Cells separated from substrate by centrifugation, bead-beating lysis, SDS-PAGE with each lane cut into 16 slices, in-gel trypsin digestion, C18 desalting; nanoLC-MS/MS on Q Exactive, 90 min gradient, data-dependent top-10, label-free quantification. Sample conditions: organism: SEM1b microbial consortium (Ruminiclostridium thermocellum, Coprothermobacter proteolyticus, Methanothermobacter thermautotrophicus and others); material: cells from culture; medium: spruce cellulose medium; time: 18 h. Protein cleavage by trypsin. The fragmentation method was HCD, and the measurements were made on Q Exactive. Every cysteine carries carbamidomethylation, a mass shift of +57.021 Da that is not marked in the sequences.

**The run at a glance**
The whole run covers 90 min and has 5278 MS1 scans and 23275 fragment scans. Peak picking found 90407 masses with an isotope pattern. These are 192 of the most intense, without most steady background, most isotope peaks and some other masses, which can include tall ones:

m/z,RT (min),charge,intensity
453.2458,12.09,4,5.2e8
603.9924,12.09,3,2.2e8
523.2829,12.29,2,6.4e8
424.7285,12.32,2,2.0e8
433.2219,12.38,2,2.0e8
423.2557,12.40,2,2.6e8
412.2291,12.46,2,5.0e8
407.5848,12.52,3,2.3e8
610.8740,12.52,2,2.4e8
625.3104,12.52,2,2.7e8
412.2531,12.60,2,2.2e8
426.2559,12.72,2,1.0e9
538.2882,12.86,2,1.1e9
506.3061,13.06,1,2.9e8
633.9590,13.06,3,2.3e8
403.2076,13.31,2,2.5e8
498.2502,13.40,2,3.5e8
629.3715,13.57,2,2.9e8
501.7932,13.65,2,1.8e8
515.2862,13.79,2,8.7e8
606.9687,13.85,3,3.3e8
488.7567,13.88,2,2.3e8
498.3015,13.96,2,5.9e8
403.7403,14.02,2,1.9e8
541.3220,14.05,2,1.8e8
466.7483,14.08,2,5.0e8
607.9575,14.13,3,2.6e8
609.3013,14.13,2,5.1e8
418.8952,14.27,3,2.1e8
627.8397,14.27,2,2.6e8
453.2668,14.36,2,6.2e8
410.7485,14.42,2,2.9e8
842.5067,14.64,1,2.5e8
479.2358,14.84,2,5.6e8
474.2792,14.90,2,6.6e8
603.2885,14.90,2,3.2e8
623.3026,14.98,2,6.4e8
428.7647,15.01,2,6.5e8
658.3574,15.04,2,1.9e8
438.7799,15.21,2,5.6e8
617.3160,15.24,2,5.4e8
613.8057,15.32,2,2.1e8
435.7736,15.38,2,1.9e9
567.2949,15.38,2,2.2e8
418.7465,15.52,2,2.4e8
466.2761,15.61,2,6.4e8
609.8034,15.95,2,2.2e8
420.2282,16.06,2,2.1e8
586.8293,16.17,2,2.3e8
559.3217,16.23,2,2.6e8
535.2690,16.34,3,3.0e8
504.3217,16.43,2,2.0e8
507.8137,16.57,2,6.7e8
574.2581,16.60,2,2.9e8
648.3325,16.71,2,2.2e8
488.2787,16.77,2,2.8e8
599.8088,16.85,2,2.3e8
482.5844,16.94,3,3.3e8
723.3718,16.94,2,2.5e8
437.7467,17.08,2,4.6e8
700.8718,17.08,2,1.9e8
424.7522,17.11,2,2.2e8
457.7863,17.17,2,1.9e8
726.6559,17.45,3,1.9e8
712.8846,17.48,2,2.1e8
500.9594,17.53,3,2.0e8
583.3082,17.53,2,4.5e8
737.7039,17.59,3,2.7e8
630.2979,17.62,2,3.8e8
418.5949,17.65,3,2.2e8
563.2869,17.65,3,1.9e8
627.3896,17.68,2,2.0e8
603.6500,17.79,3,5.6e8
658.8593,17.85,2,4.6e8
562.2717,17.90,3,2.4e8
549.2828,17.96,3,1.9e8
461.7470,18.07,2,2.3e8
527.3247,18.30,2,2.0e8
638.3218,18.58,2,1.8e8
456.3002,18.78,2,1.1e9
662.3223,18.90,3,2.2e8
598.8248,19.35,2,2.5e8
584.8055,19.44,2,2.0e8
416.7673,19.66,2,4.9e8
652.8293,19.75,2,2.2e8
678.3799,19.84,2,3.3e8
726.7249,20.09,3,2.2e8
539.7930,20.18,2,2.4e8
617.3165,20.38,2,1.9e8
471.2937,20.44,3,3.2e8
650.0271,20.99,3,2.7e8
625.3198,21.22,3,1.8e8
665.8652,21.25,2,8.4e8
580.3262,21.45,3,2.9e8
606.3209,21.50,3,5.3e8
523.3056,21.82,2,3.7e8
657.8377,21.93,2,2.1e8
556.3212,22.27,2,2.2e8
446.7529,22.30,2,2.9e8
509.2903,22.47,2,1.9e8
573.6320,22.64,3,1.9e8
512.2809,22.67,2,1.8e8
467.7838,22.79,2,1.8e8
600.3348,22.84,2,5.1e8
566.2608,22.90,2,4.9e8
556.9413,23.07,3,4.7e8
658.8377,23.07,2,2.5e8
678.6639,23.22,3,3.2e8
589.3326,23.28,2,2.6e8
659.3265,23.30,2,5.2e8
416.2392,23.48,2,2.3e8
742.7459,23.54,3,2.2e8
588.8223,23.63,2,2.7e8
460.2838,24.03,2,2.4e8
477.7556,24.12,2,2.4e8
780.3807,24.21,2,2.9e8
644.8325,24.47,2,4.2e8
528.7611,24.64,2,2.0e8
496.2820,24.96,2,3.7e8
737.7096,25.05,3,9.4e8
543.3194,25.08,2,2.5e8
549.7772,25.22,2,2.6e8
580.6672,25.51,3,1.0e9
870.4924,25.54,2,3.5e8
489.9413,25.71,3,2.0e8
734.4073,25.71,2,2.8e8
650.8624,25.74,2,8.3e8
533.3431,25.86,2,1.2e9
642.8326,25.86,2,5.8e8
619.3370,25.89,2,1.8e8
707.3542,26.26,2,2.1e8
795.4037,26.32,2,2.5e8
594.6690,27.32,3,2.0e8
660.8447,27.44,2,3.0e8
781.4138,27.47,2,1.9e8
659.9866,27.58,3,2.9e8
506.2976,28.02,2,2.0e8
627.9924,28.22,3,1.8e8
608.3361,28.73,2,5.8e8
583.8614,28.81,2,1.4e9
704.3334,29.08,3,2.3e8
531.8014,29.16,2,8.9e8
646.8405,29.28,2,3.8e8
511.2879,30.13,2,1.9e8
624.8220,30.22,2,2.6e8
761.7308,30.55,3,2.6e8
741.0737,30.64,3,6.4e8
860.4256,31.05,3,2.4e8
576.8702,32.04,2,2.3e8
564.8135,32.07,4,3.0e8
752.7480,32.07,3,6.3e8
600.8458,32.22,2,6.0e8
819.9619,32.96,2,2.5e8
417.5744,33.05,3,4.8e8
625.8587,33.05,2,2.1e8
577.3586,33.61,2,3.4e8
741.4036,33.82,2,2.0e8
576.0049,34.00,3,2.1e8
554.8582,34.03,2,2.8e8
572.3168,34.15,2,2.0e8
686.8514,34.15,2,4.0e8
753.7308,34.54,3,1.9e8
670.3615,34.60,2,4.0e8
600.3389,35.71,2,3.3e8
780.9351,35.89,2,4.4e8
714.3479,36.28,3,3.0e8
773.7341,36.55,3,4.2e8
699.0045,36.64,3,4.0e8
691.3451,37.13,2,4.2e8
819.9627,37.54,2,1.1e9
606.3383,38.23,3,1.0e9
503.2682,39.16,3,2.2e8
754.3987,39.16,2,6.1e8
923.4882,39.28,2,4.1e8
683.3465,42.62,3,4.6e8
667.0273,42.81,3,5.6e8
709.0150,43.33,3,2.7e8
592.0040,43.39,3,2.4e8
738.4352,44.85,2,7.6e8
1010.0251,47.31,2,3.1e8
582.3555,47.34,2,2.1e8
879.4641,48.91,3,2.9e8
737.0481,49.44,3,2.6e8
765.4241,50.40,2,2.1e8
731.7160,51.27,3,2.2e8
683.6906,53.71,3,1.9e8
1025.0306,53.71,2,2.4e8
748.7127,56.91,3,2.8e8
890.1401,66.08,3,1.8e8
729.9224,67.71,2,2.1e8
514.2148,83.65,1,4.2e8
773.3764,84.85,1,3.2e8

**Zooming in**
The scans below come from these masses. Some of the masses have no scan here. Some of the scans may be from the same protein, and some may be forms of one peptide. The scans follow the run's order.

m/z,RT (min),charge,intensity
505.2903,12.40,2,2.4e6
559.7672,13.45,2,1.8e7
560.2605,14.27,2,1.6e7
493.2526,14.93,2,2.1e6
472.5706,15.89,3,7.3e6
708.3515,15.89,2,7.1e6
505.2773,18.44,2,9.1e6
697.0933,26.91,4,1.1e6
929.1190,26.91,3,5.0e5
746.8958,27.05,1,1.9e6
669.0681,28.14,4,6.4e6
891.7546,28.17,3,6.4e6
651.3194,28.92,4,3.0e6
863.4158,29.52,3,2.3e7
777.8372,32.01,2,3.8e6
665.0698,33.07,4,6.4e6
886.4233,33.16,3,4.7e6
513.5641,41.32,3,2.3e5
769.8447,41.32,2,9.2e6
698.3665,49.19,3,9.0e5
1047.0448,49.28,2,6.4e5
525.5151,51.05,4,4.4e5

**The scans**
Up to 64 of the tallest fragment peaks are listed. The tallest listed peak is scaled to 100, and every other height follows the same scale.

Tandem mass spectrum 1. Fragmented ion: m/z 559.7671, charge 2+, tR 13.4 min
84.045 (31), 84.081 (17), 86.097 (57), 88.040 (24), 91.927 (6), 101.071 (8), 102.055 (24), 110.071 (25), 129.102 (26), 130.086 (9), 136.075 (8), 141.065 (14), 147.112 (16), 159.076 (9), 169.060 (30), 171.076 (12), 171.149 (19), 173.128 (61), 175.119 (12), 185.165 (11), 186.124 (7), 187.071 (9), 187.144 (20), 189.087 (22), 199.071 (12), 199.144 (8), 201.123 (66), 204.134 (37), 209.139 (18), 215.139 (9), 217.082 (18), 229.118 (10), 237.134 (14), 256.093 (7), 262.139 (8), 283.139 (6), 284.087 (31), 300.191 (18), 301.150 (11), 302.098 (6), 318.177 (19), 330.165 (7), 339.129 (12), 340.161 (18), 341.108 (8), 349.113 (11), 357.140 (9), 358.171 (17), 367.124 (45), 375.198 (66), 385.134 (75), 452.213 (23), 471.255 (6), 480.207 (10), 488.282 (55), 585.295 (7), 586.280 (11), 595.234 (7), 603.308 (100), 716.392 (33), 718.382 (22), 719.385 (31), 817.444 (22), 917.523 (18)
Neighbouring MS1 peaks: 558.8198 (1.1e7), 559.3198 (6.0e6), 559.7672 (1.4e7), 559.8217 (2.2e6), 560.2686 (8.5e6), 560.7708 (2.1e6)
Peak labels: y1 +K (147.112), y2 +G (204.134), y3 +N (318.177), y4 +G (375.198), y5 +L (488.282), y6 +D (603.308), y7 +L (716.392), y8 +T (817.444), b2 +EG (187.071), b3 +D (302.098), y1-H2O (129.102), y1-NH3 (130.086), y2-H2O (186.124), y3-NH3 (301.150), y4-NH3 (358.171), y5-NH3 (471.255), y6-H2O (585.295), y6-NH3 (586.280), b2-H2O (169.060), b3-H2O (284.087), b4-H2O (385.134), a1 (102.055), a2 (159.076), TL-CO internal (187.144), DT-CO internal (189.087), DT-H2O internal (199.071), LD-CO internal (201.123), TL internal (215.139), DT internal (217.082), LD internal (229.118), DTL internal (330.165), imm(E-H2O) (84.045), imm(K-NH3) (84.081), imm(L/I) (86.097), imm(D) (88.040)
Possible peptides:
- EGDTLDLGNGK	99%

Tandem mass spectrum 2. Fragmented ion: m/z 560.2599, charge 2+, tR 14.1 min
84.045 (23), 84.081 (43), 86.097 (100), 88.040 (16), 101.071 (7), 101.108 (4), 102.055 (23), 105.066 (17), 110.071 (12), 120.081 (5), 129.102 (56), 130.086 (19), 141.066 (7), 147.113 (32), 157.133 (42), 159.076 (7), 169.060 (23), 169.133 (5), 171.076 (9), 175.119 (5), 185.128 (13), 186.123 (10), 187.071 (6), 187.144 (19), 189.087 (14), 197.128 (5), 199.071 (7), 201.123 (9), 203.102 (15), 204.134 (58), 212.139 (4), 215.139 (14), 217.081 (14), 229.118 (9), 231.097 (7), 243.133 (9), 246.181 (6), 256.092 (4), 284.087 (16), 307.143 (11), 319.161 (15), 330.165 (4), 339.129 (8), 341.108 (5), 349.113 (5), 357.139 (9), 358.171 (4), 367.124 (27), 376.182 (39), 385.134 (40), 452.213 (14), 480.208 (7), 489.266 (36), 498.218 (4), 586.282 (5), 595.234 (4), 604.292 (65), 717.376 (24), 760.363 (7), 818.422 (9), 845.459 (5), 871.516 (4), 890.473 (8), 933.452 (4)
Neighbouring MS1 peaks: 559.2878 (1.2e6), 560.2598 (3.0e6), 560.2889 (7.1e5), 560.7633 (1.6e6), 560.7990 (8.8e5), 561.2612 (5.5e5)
Against scan 1, this peptide measures about 0.99 Da heavier. Recurring here: scan 1's b2, y1 and y2. Moved by the same mass: that scan's y3 to 319.161, y4 to 376.182, y5 to 489.266, y6 to 604.292, y7 to 717.376.
Peak labels: y1 +K (147.113), y2 +G (204.134), y3 +N[Deamidated] (319.161), y4 +G (376.182), y5 +L (489.266), y6 +D (604.292), y7 +L (717.376), y8 +T (818.422), y9 +D (933.452), b2 +EG (187.071), y1-H2O (129.102), y1-NH3 (130.086), y2-H2O (186.123), y4-H2O (358.171), y6-H2O (586.282), b2-H2O (169.060), b3-H2O (284.087), b4-H2O (385.134), b5-H2O (498.218), a1 (102.055), a2 (159.076), TL-CO internal (187.144), DT-CO internal (189.087), TL-H2O internal (197.128), DT-H2O internal (199.071), LD-CO internal (201.123), TL internal (215.139), DT internal (217.081), LD internal (229.118), DTL internal (330.165), imm(E-H2O) (84.045), imm(K-NH3) (84.081), imm(L/I) (86.097), imm(D) (88.040), imm(K) (101.108)
Possible peptides:
- EGDTLDLGN[Deamidated]GK	99%

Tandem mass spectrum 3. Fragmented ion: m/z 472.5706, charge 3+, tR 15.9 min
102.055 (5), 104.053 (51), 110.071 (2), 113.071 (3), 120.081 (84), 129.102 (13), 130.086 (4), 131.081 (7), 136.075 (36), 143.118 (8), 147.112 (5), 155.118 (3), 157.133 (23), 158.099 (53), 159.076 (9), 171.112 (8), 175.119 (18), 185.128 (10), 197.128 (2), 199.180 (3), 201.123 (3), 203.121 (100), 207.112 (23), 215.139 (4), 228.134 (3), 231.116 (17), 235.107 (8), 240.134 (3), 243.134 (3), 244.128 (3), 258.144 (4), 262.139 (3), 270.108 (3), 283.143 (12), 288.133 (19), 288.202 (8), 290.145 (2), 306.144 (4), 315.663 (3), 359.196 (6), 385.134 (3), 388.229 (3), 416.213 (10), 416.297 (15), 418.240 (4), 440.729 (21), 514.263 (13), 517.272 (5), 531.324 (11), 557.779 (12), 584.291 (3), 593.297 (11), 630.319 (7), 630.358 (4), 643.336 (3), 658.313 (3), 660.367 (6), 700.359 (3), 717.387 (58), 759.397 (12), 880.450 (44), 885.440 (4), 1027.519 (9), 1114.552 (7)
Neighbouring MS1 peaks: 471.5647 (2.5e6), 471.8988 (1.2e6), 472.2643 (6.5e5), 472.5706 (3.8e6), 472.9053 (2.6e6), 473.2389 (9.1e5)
Peak labels: y1 +R (175.119), y2 +I (288.202), y3 +K (416.297), y4 +D (531.324), y5 +E (660.367), y6 +G (717.387), y6^2 (359.196), y7 +Y (880.450), y7^2 (440.729), y8 +F (1027.519), y8^2 (514.263), y9 +S (1114.552), y9^2 (557.779), y10^2 +A (593.297), b2 +MV (231.116), y5-NH3 (643.336), y6-NH3 (700.359), y10-H2O^2 (584.291), a2 (203.121), AS-CO internal (131.081), VA-CO internal (143.118), AS internal (159.076), VA internal (171.112), SF-CO internal (207.112), SF internal (235.107), VAS-H2O internal (240.134), DK internal (244.128), VAS internal (258.144), ASF-H2O internal (288.133), ASF internal (306.144), imm(E) (102.055), imm(M) (104.053), imm(F) (120.081), imm(Y) (136.075)
Possible peptides:
- MVASFYGEDKIR	99%
Probable second peptide in the scan: AIELEVNR (2+, m/z 472.26): b2 (185.128), y3 (388.229), y4 (517.272), y5 (630.358), y6 (759.397)

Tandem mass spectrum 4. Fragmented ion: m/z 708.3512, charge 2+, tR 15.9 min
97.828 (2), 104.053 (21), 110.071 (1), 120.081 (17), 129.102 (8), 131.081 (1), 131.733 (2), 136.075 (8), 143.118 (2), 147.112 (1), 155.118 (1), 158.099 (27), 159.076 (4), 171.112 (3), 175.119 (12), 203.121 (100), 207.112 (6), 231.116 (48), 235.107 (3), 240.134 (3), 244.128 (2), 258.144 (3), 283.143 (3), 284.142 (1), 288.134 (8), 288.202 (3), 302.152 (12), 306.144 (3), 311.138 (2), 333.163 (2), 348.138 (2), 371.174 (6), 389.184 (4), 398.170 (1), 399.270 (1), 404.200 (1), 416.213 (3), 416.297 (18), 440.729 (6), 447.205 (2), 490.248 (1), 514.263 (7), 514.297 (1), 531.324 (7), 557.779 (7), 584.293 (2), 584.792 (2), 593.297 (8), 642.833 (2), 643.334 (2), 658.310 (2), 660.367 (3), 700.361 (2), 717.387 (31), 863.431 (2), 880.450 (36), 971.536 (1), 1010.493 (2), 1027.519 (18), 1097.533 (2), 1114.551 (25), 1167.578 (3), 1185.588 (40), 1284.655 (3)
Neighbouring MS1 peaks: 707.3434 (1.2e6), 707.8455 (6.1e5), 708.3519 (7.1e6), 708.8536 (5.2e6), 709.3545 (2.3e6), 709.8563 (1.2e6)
The same neutral mass as scan 3, in a different charge state and at about the same time. Shared peaks include that scan's y6, y7, y7^2, y8, y8^2, y9, y9^2 and y10^2.
Peak labels: y1 +R (175.119), y2 +I (288.202), y3 +K (416.297), y4 +D (531.324), y5 +E (660.367), y6 +G (717.387), y7 +Y (880.450), y7^2 (440.729), y8 +F (1027.519), y8^2 (514.263), y9 +S (1114.551), y9^2 (557.779), y10 +A (1185.588), y10^2 (593.297), y11 +V (1284.655), y11^2 (642.833), b2 +MV (231.116), b3 +A (302.152), b4 +S (389.184), y3-NH3 (399.270), y4-NH3 (514.297), y5-NH3 (643.334), y6-NH3 (700.361), y7-NH3 (863.431), y8-NH3 (1010.493), y9-NH3 (1097.533), y10-H2O (1167.578), y10-H2O^2 (584.293), b3-H2O (284.142), b4-H2O (371.174), a2 (203.121), AS-CO internal (131.081), VA-CO internal (143.118), AS internal (159.076), VA internal (171.112), SF-CO internal (207.112), SF internal (235.107), VAS-H2O internal (240.134), DK internal (244.128), VAS internal (258.144), FY-CO internal (283.143), ASF-H2O internal (288.134), ASF internal (306.144), FY internal (311.138), SFY internal (398.170), imm(M) (104.053), imm(F) (120.081), imm(Y) (136.075), y10-H2O^2 13C (584.792)
Possible peptides:
- MVASFYGEDKIR	99%

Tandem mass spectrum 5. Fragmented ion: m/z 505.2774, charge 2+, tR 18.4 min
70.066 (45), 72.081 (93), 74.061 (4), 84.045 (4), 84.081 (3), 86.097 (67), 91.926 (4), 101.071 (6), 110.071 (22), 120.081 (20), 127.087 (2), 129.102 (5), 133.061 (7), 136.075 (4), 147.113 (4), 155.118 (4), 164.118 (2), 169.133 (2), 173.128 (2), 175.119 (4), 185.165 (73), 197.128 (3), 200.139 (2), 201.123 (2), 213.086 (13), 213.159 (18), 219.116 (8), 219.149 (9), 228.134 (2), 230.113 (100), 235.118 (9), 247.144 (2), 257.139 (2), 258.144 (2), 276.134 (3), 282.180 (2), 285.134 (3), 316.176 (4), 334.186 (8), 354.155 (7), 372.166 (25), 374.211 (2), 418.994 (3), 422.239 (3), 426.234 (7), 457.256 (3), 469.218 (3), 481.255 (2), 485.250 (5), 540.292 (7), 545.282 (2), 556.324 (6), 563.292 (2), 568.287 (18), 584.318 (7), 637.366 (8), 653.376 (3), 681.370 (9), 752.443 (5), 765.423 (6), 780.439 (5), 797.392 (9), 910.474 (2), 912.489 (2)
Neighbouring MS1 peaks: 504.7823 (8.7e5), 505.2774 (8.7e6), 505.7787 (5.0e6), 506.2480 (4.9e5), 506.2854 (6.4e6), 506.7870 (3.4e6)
Peak labels: y1 +N (133.061), y2 +P (230.113), y4 +PV (426.234), y5 +H (563.292), y7 +SF (797.392), y8 +L (910.474), b2 +VL (213.159), b5 +SFH (584.318), b6 +P (681.370), b7 +V (780.439), y2-NH3 (213.086), b3-H2O (282.180), a2 (185.165), a5 (556.324), a6 (653.376), a7 (752.443), PV-CO internal (169.133), LS-CO internal (173.128), PV internal (197.128), LS internal (201.123), HP internal (235.118), FH-CO internal (257.139), FH internal (285.134), HPV internal (334.186), SFH-H2O internal (354.155), SFH internal (372.166), SFHP internal (469.218), FHPV internal (481.255), LSFH internal (485.250), imm(P) (70.066), imm(V) (72.081), imm(L/I) (86.097), imm(H) (110.071), imm(F) (120.081)
Possible peptides:
- VLSFHPVPN	99%

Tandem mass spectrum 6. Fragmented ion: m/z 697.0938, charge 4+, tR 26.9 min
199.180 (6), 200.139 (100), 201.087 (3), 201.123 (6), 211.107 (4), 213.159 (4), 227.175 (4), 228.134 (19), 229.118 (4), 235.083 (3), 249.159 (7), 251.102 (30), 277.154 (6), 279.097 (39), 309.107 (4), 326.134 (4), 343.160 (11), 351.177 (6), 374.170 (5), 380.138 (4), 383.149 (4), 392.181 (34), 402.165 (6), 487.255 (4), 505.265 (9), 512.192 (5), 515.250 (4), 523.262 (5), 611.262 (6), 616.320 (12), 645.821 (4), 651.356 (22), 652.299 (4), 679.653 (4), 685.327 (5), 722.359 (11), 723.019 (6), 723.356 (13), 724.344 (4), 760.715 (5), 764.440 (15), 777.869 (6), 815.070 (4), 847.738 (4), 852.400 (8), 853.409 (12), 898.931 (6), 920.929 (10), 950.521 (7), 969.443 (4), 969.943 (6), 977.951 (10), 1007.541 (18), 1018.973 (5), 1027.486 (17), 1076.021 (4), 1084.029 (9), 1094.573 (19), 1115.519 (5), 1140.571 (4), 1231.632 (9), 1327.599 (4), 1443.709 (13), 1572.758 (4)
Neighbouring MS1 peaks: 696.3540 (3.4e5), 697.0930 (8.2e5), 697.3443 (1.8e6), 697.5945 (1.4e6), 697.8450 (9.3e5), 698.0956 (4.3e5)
Peak labels: y5 (651.356), y6 +I (764.440), y7 +W (950.521), y8 +G (1007.541), y9 +S (1094.573), y10 +H (1231.632), y10^2 (616.320), y12 +PD (1443.709), y12^2 (722.359), y13 +E (1572.758), y14^2 +M (852.400), y15^2 +H (920.929), y16^2 +N (977.951), y16^3 (652.299), y17^2 +V (1027.486), y17^3 (685.327), y18^2 +I (1084.029), y18^3 (723.019), y19^2 +L (1140.571), y19^3 (760.715), y20^3 +Y (815.070), y21^3 +D (853.409), b2 +NI (228.134), b3 +D (343.160), b13^2 (777.869), y16-NH3^2 (969.443), y17-NH3^2 (1018.973), b2-NH3 (211.107), b3-NH3 (326.134), a2 (200.139), LI-CO internal (199.180), IS internal (201.123), IV internal (213.159), LI internal (227.175), ID internal (229.118), YL-CO internal (249.159), DY-CO internal (251.102), YL internal (277.154), DY internal (279.097), VNH internal (351.177), NHM internal (383.149), IDY internal (392.181), IDYL internal (505.265), NHME internal (512.192), y18^3 13C (723.356), y16-NH3^2 13C (969.943)
Possible peptides:
- NIDYLIVNHMEPDHSGWISNFRK	99%

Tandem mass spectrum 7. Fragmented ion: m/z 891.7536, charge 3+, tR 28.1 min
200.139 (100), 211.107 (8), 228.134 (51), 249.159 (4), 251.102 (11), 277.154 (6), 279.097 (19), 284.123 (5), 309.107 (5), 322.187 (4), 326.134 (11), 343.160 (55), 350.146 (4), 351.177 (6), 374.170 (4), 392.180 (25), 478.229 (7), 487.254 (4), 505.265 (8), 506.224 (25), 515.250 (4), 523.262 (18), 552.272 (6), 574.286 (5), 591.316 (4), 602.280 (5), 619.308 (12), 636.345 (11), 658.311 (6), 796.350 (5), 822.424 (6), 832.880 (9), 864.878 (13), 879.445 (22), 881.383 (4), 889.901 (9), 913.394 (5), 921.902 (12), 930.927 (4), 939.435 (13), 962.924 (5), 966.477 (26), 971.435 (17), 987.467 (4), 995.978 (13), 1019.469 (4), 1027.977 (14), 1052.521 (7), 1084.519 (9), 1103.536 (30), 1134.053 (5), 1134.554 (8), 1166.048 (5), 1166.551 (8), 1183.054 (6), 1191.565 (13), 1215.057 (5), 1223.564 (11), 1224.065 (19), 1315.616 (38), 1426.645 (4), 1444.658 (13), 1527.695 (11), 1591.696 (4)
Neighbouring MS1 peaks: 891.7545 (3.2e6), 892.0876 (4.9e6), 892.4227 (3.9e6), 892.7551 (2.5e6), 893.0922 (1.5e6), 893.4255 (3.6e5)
Against scan 6, this peptide measures about 112.11 Da lighter. The peaks in common include scan 6's b2 and b3. Shifted by that mass, divided by the ion's charge: scan 6's y14^2 to 796.350 (y13^2 here), y15^2 to 864.878 (y14^2 here), y16^2 to 921.902 (y15^2 here), y17^2 to 971.435 (y16^2 here), y18^2 to 1027.977 (y17^2 here).
Peak labels: y2 +FR (322.187), y4 +SN (523.262), y5 +I (636.345), y6 +W (822.424), y7 +G (879.445), y8 +S (966.477), y9 +H (1103.536), y9^2 (552.272), y11 +PD (1315.616), y11^2 (658.311), y12 +E (1444.658), y13 +M[Oxidation] (1591.696), y13^2 (796.350), y14^2 +H (864.878), y15^2 +N (921.902), y16^2 +V (971.435), y17^2 +I (1027.977), y18^2 +L (1084.519), y19^2 +Y (1166.048), y20^2 +D (1223.564), b2 +NI (228.134), b3 +D (343.160), b4 +Y (506.224), b5 +L (619.308), y12-H2O (1426.645), y13-CH4SO (1527.695), y14-CH4SO^2 (832.880), y15-CH4SO^2 (889.901), y15-NH3^2 (913.394), y16-CH4SO^2 (939.435), y16-NH3^2 (962.924), y17-CH4SO^2 (995.978), y18-CH4SO^2 (1052.521), y19-CH4SO^2 (1134.053), y20-CH4SO^2 (1191.565), y20-NH3^2 (1215.057), b2-NH3 (211.107), b3-NH3 (326.134), b5-NH3 (602.280), a2 (200.139), a4 (478.229), a5 (591.316), YL-CO internal (249.159), DY-CO internal (251.102), YL internal (277.154), DY internal (279.097), PDH internal (350.146), VNH internal (351.177), IDY internal (392.180), IDYL internal (505.265), y19-CH4SO^2 13C (1134.554), y19^2 13C (1166.551), y20^2 13C (1224.065)
Possible peptides:
- NIDYLIVNHM[Oxidation]EPDHSGWISNFR	99%

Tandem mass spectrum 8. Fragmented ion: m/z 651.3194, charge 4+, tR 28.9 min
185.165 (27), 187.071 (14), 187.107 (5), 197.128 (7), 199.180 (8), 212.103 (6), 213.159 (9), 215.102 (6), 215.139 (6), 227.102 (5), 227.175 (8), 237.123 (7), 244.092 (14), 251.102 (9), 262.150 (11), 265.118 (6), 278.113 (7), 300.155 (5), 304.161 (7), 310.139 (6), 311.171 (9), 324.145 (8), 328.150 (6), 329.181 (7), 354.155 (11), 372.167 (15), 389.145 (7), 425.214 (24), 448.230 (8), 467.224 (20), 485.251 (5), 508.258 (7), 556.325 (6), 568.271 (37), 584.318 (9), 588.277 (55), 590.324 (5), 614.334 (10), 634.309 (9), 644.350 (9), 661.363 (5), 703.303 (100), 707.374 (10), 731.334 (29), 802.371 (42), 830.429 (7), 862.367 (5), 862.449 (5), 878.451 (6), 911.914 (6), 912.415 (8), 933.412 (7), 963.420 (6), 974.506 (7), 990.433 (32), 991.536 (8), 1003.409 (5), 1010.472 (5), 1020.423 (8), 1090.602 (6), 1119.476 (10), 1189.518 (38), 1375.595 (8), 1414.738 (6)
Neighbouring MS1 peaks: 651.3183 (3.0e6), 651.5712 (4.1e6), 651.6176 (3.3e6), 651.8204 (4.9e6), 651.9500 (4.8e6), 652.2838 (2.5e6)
Peak labels: none
Possible peptides: unknown

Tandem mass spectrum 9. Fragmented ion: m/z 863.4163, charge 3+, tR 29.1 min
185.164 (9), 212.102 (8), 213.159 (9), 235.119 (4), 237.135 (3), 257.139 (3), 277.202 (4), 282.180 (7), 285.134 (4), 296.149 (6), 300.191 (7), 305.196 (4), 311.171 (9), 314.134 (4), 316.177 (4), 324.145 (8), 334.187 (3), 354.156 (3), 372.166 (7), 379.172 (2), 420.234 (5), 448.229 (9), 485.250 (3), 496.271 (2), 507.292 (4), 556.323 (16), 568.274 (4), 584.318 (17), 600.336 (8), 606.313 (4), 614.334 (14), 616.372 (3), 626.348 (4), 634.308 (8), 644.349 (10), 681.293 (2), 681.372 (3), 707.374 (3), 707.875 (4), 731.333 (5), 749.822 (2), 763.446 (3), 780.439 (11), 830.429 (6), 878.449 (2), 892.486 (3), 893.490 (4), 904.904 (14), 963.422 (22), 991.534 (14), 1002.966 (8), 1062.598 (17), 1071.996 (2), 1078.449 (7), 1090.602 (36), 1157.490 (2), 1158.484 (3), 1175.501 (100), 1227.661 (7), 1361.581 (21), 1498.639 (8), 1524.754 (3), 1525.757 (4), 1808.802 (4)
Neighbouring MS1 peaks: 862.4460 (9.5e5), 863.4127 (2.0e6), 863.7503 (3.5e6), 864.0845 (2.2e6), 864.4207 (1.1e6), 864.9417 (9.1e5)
Compared with scan 5, the neutral mass is about 1578.69 Da heavier. Shared peaks include that scan's b2, b5, b6 and b7. Shifted by that mass: scan 5's y2 to 1808.802 (y14 here).
Peak labels: y4 (568.274), y5 +Y (731.333), y7 +TM (963.422), y8 +D (1078.449), y9 +P (1175.501), y10 +W (1361.581), y10^2 (681.293), y11 +H (1498.639), y11^2 (749.822), y14 +PNV (1808.802), y14^2 (904.904), y16^2 +PV (1002.966), b2 +VL (213.159), b3 +S (300.191), b5 +FH (584.318), b6 +P (681.372), b7 +V (780.439), b9 +PN (991.534), b9^2 (496.271), b10 +V (1090.602), b11 +H (1227.661), b11^2 (614.334), b12^2 +W (707.374), y9-H2O (1157.490), y9-NH3 (1158.484), b3-H2O (282.180), a2 (185.164), a5 (556.323), PN internal (212.102), HP internal (235.119), VH internal (237.135), FH-CO internal (257.139), FH internal (285.134), HW-CO internal (296.149), VPN internal (311.171), PDT internal (314.134), HW internal (324.145), HPV internal (334.187), SFH-H2O internal (354.156), SFH internal (372.166), PNVH internal (448.229), LSFH internal (485.250), PVPNV internal (507.292), PNVHW internal (634.308), PVPNVH internal (644.349), b12^2 13C (707.875)
Possible peptides:
- VLSFHPVPNVHWPDTMYTYER	99%

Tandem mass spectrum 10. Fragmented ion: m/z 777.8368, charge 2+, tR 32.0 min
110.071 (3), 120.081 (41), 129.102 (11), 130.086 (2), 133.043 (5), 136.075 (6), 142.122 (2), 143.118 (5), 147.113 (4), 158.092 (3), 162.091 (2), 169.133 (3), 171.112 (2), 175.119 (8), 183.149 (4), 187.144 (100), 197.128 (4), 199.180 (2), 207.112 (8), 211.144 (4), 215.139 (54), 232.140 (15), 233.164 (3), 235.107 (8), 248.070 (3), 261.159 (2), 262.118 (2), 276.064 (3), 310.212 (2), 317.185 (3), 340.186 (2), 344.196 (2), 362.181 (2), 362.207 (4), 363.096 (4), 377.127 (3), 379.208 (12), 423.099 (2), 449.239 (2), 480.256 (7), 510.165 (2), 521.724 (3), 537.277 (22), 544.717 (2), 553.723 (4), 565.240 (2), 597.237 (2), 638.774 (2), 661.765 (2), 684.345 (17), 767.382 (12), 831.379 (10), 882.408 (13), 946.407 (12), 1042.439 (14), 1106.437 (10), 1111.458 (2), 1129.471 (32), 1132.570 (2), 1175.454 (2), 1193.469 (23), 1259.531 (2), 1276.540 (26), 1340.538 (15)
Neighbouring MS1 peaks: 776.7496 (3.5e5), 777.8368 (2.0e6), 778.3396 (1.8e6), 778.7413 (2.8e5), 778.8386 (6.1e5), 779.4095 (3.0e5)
Peak labels: y1 +R (175.119), y2 +G (232.140), y3 +F (379.208), y4 +T (480.256), y5 +G (537.277), y6 +F (684.345), y7 +M[Oxidation] (831.379), y8 +D (946.407), y9 +C (1106.437), y9^2 (553.723), y10 +S (1193.469), y10^2 (597.237), y11 +F (1340.538), b2 +TL (215.139), b3 +F (362.207), b4 +S (449.239), y1-NH3 (158.092), y3-NH3 (362.181), y7-CH4SO (767.382), y8-CH4SO (882.408), y9-CH4SO (1042.439), y9-CH4SO^2 (521.724), y9-H2O^2 (544.717), y10-CH4SO (1129.471), y10-H2O (1175.454), y10-CH4SO^2 (565.240), y11-CH4SO (1276.540), y11-H2O^2 (661.765), b2-H2O (197.128), b3-H2O (344.196), b11-CH4SO (1259.531), a2 (187.144), FS-CO internal (207.112), LF-CO internal (233.164), FS internal (235.107), SC internal (248.070), LF internal (261.159), CD internal (276.064), SCD internal (363.096), CDM[Oxidation] internal (423.099), FSCD internal (510.165), imm(F) (120.081), imm(C(cam)) (133.043)
Possible peptides:
- TLFSCDM[Oxidation]FGTFGR	99%

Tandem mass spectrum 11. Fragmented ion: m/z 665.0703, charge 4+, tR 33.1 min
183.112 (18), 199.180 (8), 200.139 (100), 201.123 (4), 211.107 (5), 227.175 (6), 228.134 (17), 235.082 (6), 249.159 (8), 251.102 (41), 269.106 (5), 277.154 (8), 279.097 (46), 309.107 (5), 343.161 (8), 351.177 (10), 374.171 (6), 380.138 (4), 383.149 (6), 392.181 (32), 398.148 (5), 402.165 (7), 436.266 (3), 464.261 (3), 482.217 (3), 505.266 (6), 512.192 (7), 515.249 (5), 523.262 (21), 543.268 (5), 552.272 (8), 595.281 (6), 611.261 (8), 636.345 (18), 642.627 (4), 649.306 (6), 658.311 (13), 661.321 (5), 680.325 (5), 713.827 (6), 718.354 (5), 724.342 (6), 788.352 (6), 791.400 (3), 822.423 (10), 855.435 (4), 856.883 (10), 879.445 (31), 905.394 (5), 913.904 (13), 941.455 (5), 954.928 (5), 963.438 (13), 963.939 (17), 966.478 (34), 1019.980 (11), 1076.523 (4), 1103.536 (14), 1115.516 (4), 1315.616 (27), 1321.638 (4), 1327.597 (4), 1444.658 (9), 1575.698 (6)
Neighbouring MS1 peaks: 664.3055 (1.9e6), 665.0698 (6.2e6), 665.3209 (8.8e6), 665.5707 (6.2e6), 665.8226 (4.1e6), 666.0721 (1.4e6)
Against scan 7, the neutral mass is about 15.99 Da lighter. Recurring here: that scan's y6, y7, y8, y9, y9^2, y11, y11^2 and y12. Moved by the same mass, divided by the ion's charge: scan 7's y13 to 1575.698, y13^2 to 788.352, y14^2 to 856.883, y15^2 to 913.904, y16^2 to 963.438.
Peak labels: y4 (523.262), y5 +I (636.345), y6 +W (822.423), y7 +G (879.445), y8 +S (966.478), y9 +H (1103.536), y9^2 (552.272), y11 +PD (1315.616), y11^2 (658.311), y12 +E (1444.658), y13 +M (1575.698), y13^2 (788.352), y14^2 +H (856.883), y15^2 +N (913.904), y16^2 +V (963.438), y16^3 (642.627), y17^2 +I (1019.980), y17^3 (680.325), y18^2 +L (1076.523), b2 +NI (228.134), b3 +D (343.161), y9-H2O^2 (543.268), y11-H2O^2 (649.306), y12-H2O^2 (713.827), y15-NH3^2 (905.394), y16-NH3^2 (954.928), b2-NH3 (211.107), a2 (200.139), IS-H2O internal (183.112), LI-CO internal (199.180), IS internal (201.123), LI internal (227.175), YL-CO internal (249.159), DY-CO internal (251.102), HM internal (269.106), YL internal (277.154), DY internal (279.097), VNH internal (351.177), HME-H2O internal (380.138), NHM internal (383.149), IDY internal (392.181), HME internal (398.148), IVNH internal (464.261), VNHM internal (482.217), IDYL internal (505.266), NHME internal (512.192), y16^2 13C (963.939)
Possible peptides:
- NIDYLIVNHMEPDHSGWISNFR	99%

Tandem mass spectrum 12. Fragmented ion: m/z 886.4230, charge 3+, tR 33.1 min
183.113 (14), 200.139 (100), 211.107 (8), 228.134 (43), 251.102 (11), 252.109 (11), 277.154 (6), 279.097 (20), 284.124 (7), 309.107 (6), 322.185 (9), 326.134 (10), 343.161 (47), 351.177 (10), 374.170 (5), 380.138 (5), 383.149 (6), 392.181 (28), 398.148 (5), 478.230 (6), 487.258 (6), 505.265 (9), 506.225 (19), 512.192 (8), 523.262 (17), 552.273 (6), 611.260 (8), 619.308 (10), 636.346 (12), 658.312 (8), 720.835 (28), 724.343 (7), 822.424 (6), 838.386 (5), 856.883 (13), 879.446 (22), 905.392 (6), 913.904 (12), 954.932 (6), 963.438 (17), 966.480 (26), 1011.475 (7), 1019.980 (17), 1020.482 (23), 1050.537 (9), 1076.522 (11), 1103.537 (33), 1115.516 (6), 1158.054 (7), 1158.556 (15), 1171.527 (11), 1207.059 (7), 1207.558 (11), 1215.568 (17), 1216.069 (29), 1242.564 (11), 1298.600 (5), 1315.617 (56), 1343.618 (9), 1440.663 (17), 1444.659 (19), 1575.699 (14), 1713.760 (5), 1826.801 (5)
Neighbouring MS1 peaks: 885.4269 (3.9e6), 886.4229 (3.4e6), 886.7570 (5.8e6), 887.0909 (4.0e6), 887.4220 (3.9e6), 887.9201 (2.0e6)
The same neutral mass as scan 11, in a different charge state and at about the same time. Recurring here: scan 11's y11^2, y12, y13, y14^2, y15^2, y16^2, y17^2 and y18^2.
Peak labels: y2 +FR (322.185), y4 +SN (523.262), y5 +I (636.346), y6 +W (822.424), y7 +G (879.446), y8 +S (966.480), y9 +H (1103.537), y9^2 (552.273), y11 +PD (1315.617), y11^2 (658.312), y12 +E (1444.659), y13 +M (1575.699), y14^2 +H (856.883), y15 +N (1826.801), y15^2 (913.904), y16^2 +V (963.438), y17^2 +I (1019.980), y18^2 +L (1076.522), y19^2 +Y (1158.054), y20^2 +D (1215.568), b2 +NI (228.134), b3 +D (343.161), b4 +Y (506.225), b5 +L (619.308), y11-NH3 (1298.600), y15-NH3^2 (905.392), y16-NH3^2 (954.932), y20-NH3^2 (1207.059), b2-NH3 (211.107), b3-NH3 (326.134), a2 (200.139), a4 (478.230), DY-CO internal (251.102), NH internal (252.109), YL internal (277.154), DY internal (279.097), VNH internal (351.177), HME-H2O internal (380.138), NHM internal (383.149), IDY internal (392.181), HME internal (398.148), IDYL internal (505.265), NHME internal (512.192), y17^2 13C (1020.482), y19^2 13C (1158.556), y20-NH3^2 13C (1207.558), y20^2 13C (1216.069)
Possible peptides:
- NIDYLIVNHMEPDHSGWISNFR	99%

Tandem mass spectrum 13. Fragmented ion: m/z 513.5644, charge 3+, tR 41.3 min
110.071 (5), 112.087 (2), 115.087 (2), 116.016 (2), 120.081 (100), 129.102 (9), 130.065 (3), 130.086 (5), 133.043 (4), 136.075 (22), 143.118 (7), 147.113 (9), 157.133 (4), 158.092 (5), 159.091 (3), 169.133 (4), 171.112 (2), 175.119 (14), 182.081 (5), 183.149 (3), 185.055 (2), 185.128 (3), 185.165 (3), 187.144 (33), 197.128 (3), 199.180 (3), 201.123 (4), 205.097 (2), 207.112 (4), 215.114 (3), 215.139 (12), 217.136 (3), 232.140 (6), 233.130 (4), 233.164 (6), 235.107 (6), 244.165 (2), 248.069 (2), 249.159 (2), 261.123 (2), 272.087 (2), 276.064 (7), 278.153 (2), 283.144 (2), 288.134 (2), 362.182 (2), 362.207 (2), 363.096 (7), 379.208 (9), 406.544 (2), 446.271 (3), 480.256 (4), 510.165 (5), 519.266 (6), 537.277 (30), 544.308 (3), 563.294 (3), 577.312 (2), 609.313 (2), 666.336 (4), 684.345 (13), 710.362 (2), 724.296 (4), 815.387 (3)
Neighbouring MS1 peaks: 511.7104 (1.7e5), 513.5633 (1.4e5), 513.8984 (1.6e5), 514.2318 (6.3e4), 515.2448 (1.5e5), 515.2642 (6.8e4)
Against scan 10, the neutral mass is about 15.99 Da lighter. Shared peaks include that scan's b2, b3, y1, y2, y3, y4, y5 and y6. Moved by the same mass: that scan's y7 to 815.387.
Peak labels: y1 +R (175.119), y2 +G (232.140), y3 +F (379.208), y4 +T (480.256), y5 +G (537.277), y6 +F (684.345), y7 +M (815.387), b2 +TL (215.139), b3 +F (362.207), b6 +SCD (724.296), y1-NH3 (158.092), y2-NH3 (215.114), y3-NH3 (362.182), y5-H2O (519.266), y6-H2O (666.336), b2-H2O (197.128), a2 (187.144), FG internal (205.097), FS-CO internal (207.112), FS internal (235.107), SC internal (248.069), CD internal (276.064), SCD internal (363.096), FSCD internal (510.165), imm(R-NH3) (112.087), imm(F) (120.081), imm(C(cam)) (133.043)
Possible peptides:
- TLFSCDMFGTFGR	99%

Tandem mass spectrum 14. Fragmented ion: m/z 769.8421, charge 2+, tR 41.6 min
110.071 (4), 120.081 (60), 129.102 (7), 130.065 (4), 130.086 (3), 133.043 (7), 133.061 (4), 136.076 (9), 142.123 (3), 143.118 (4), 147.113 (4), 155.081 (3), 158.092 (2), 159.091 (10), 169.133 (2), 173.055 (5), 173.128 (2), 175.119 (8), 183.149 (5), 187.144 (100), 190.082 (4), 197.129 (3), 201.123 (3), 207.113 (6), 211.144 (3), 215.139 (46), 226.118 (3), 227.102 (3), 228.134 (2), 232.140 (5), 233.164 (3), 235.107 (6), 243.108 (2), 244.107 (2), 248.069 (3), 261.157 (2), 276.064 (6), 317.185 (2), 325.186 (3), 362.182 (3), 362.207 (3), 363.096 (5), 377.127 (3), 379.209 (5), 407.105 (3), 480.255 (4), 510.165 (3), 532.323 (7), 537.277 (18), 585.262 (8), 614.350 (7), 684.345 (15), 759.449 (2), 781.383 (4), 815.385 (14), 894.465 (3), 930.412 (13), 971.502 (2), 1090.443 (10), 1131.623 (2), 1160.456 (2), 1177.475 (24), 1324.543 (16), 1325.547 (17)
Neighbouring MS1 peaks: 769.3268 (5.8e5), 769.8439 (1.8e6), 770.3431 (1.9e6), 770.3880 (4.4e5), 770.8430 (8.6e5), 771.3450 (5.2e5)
Same neutral mass as scan 13, at another charge and at about the same time. Recurring here: that scan's b3, y1, y2, y3, y4, y5, y6 and y7.
Peak labels: y1 +R (175.119), y2 +G (232.140), y3 +F (379.209), y4 +T (480.255), y5 +G (537.277), y6 +F (684.345), y7 +M (815.385), y8 +D (930.412), y9 +C (1090.443), y10 +S (1177.475), y11 +F (1324.543), b2 +TL (215.139), b3 +F (362.207), y1-NH3 (158.092), y3-NH3 (362.182), b2-H2O (197.129), a2 (187.144), FS-CO internal (207.113), LF-CO internal (233.164), FS internal (235.107), SC internal (248.069), LF internal (261.157), CD internal (276.064), SCD internal (363.096), CDM internal (407.105), FSCD internal (510.165), imm(F) (120.081), imm(C(cam)) (133.043), y11 13C (1325.547)
Possible peptides:
- TLFSCDMFGTFGR	99%

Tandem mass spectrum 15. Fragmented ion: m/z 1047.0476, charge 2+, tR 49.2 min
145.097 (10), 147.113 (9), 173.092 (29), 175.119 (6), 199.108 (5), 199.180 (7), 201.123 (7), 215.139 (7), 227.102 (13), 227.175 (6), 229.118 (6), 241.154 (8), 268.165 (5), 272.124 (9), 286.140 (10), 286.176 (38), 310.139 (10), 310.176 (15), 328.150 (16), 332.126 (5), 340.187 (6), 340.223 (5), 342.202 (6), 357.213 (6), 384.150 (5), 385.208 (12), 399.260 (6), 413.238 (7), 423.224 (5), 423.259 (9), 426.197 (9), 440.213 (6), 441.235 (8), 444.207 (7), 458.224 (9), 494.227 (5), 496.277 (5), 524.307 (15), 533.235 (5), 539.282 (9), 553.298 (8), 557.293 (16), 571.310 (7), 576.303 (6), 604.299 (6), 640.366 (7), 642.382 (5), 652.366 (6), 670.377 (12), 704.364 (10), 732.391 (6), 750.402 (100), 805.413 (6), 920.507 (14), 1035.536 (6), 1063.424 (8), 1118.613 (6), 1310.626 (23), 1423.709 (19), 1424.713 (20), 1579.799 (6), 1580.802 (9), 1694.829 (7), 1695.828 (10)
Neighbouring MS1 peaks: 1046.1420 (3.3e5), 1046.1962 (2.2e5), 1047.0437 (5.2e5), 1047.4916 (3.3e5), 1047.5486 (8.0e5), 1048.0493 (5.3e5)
Peak labels: y1 +K (147.113), y2 +Y (310.176), y3 +L (423.259), y4 +T (524.307), y6 +PE (750.402), y8 +GI (920.507), y9 +D (1035.536), y11 +GW[Dioxidation] (1310.626), y12 +I (1423.709), y14 +GV (1579.799), y15 +D (1694.829), b2 +TA (173.092), b3 +I (286.176), b4 +I (399.260), b6 +DG (571.310), b7 +V (670.377), y6-H2O (732.391), b3-H2O (268.165), b5-H2O (496.277), b6-H2O (553.298), b7-H2O (652.366), a2 (145.097), a7 (642.382), PE-CO internal (199.108), II-CO internal (199.180), ID-CO internal (201.123), TL internal (215.139), PE internal (227.102), II internal (227.175), ID internal (229.118), DGV internal (272.124), IDG internal (286.140), PET-H2O internal (310.139), PET internal (328.150), IPE internal (340.187), IID internal (342.202), IDGV internal (385.208), AIID internal (413.238), IPET internal (441.235), PETLY internal (604.299), y12 13C (1424.713), y14 13C (1580.802), y15 13C (1695.828)
Possible peptides:
- TAIIDGVIGW[Dioxidation]DGIPETLYK	90%

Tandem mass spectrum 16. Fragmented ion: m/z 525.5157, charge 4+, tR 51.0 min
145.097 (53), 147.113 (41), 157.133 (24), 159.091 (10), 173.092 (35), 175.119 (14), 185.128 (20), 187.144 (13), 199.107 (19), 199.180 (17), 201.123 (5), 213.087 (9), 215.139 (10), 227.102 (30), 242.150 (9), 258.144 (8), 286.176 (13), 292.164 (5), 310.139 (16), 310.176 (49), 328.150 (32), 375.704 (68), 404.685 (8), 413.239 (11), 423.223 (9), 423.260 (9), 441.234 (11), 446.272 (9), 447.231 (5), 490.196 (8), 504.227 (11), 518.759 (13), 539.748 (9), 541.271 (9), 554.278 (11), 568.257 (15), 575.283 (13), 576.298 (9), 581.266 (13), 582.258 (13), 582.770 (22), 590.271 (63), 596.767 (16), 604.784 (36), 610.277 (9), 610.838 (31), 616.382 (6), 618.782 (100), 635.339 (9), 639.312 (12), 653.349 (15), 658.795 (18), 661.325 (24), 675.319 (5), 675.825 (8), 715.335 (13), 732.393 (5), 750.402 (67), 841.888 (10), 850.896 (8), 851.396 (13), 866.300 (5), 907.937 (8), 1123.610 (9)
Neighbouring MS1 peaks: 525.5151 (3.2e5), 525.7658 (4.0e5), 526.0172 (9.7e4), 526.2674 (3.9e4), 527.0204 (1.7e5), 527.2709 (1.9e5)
Against scan 15, this peptide measures about 5.95 Da heavier. Shared peaks include that scan's b2, b3, y1, y2, y3 and y6.
Peak labels: y1 +K (147.113), y2 +Y (310.176), y3 +L (423.260), y5 +ET (653.349), y6 +P (750.402), y6^2 (375.704), y11^2 (658.795), y12^2 +I (715.335), y15^2 +DGV (850.896), b2 +TA (173.092), b3 +I (286.176), y2-H2O (292.164), y5-H2O (635.339), y6-H2O (732.393), y15-H2O^2 (841.888), a2 (145.097), PET-H2O internal (310.139), PET internal (328.150), AIID internal (413.239), IPET internal (441.234), imm(W) (159.091), y15^2 13C (851.396)
Possible peptides:
- TAIIDGVIGWDGIPETLYK + a calcium ion in place of two protons (+37.947 Da) (site open)	90%

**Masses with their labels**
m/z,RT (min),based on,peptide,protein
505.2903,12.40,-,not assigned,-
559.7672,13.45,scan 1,EGDTLDLGNGK,Beta-lactamase domain protein (A3DFI5)
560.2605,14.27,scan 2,EGDTLDLGN[Deamidated]GK,Beta-lactamase domain protein (A3DFI5)
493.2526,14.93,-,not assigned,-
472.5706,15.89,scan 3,MVASFYGEDKIR,Beta-lactamase domain protein (A3DFI5)
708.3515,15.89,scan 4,MVASFYGEDKIR,Beta-lactamase domain protein (A3DFI5)
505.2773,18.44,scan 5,VLSFHPVPN,Beta-lactamase domain protein (A3DFI5)
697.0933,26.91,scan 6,NIDYLIVNHMEPDHSGWISNFRK,Beta-lactamase domain protein (A3DFI5)
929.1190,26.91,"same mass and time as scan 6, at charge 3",NIDYLIVNHMEPDHSGWISNFRK,Beta-lactamase domain protein (A3DFI5)
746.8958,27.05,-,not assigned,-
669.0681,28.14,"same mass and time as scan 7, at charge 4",NIDYLIVNHM[Oxidation]EPDHSGWISNFR,Beta-lactamase domain protein (A3DFI5)
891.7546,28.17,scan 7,NIDYLIVNHM[Oxidation]EPDHSGWISNFR,Beta-lactamase domain protein (A3DFI5)
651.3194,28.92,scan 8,not assigned,-
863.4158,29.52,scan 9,VLSFHPVPNVHWPDTMYTYER,Beta-lactamase domain protein (A3DFI5)
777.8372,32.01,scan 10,TLFSCDM[Oxidation]FGTFGR,Beta-lactamase domain protein (A3DFI5)
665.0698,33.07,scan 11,NIDYLIVNHMEPDHSGWISNFR,Beta-lactamase domain protein (A3DFI5)
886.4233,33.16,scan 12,NIDYLIVNHMEPDHSGWISNFR,Beta-lactamase domain protein (A3DFI5)
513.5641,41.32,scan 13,TLFSCDMFGTFGR,Beta-lactamase domain protein (A3DFI5)
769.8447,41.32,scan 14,TLFSCDMFGTFGR,Beta-lactamase domain protein (A3DFI5)
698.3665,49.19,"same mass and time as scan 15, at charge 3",TAIIDGVIGW[Dioxidation]DGIPETLYK,Beta-lactamase domain protein (A3DFI5)
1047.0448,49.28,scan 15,TAIIDGVIGW[Dioxidation]DGIPETLYK,Beta-lactamase domain protein (A3DFI5)
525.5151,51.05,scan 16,TAIIDGVIGWDGIPETLYK + a calcium ion in place of two protons (+37.947 Da) (site open),Beta-lactamase domain protein (A3DFI5)

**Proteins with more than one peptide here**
- Scans 1, 2, 3, 4, 5, 6, 7, 9, 10, 11, 12, 13, 14, 15 and 16: 8 peptides of Beta-lactamase domain protein (Cthe_1485, A3DFI5, Acetivibrio thermocellus). These scans cover residues 54-72, 83-105, 121-132, 136-167 and 171-183 of its 417 residues.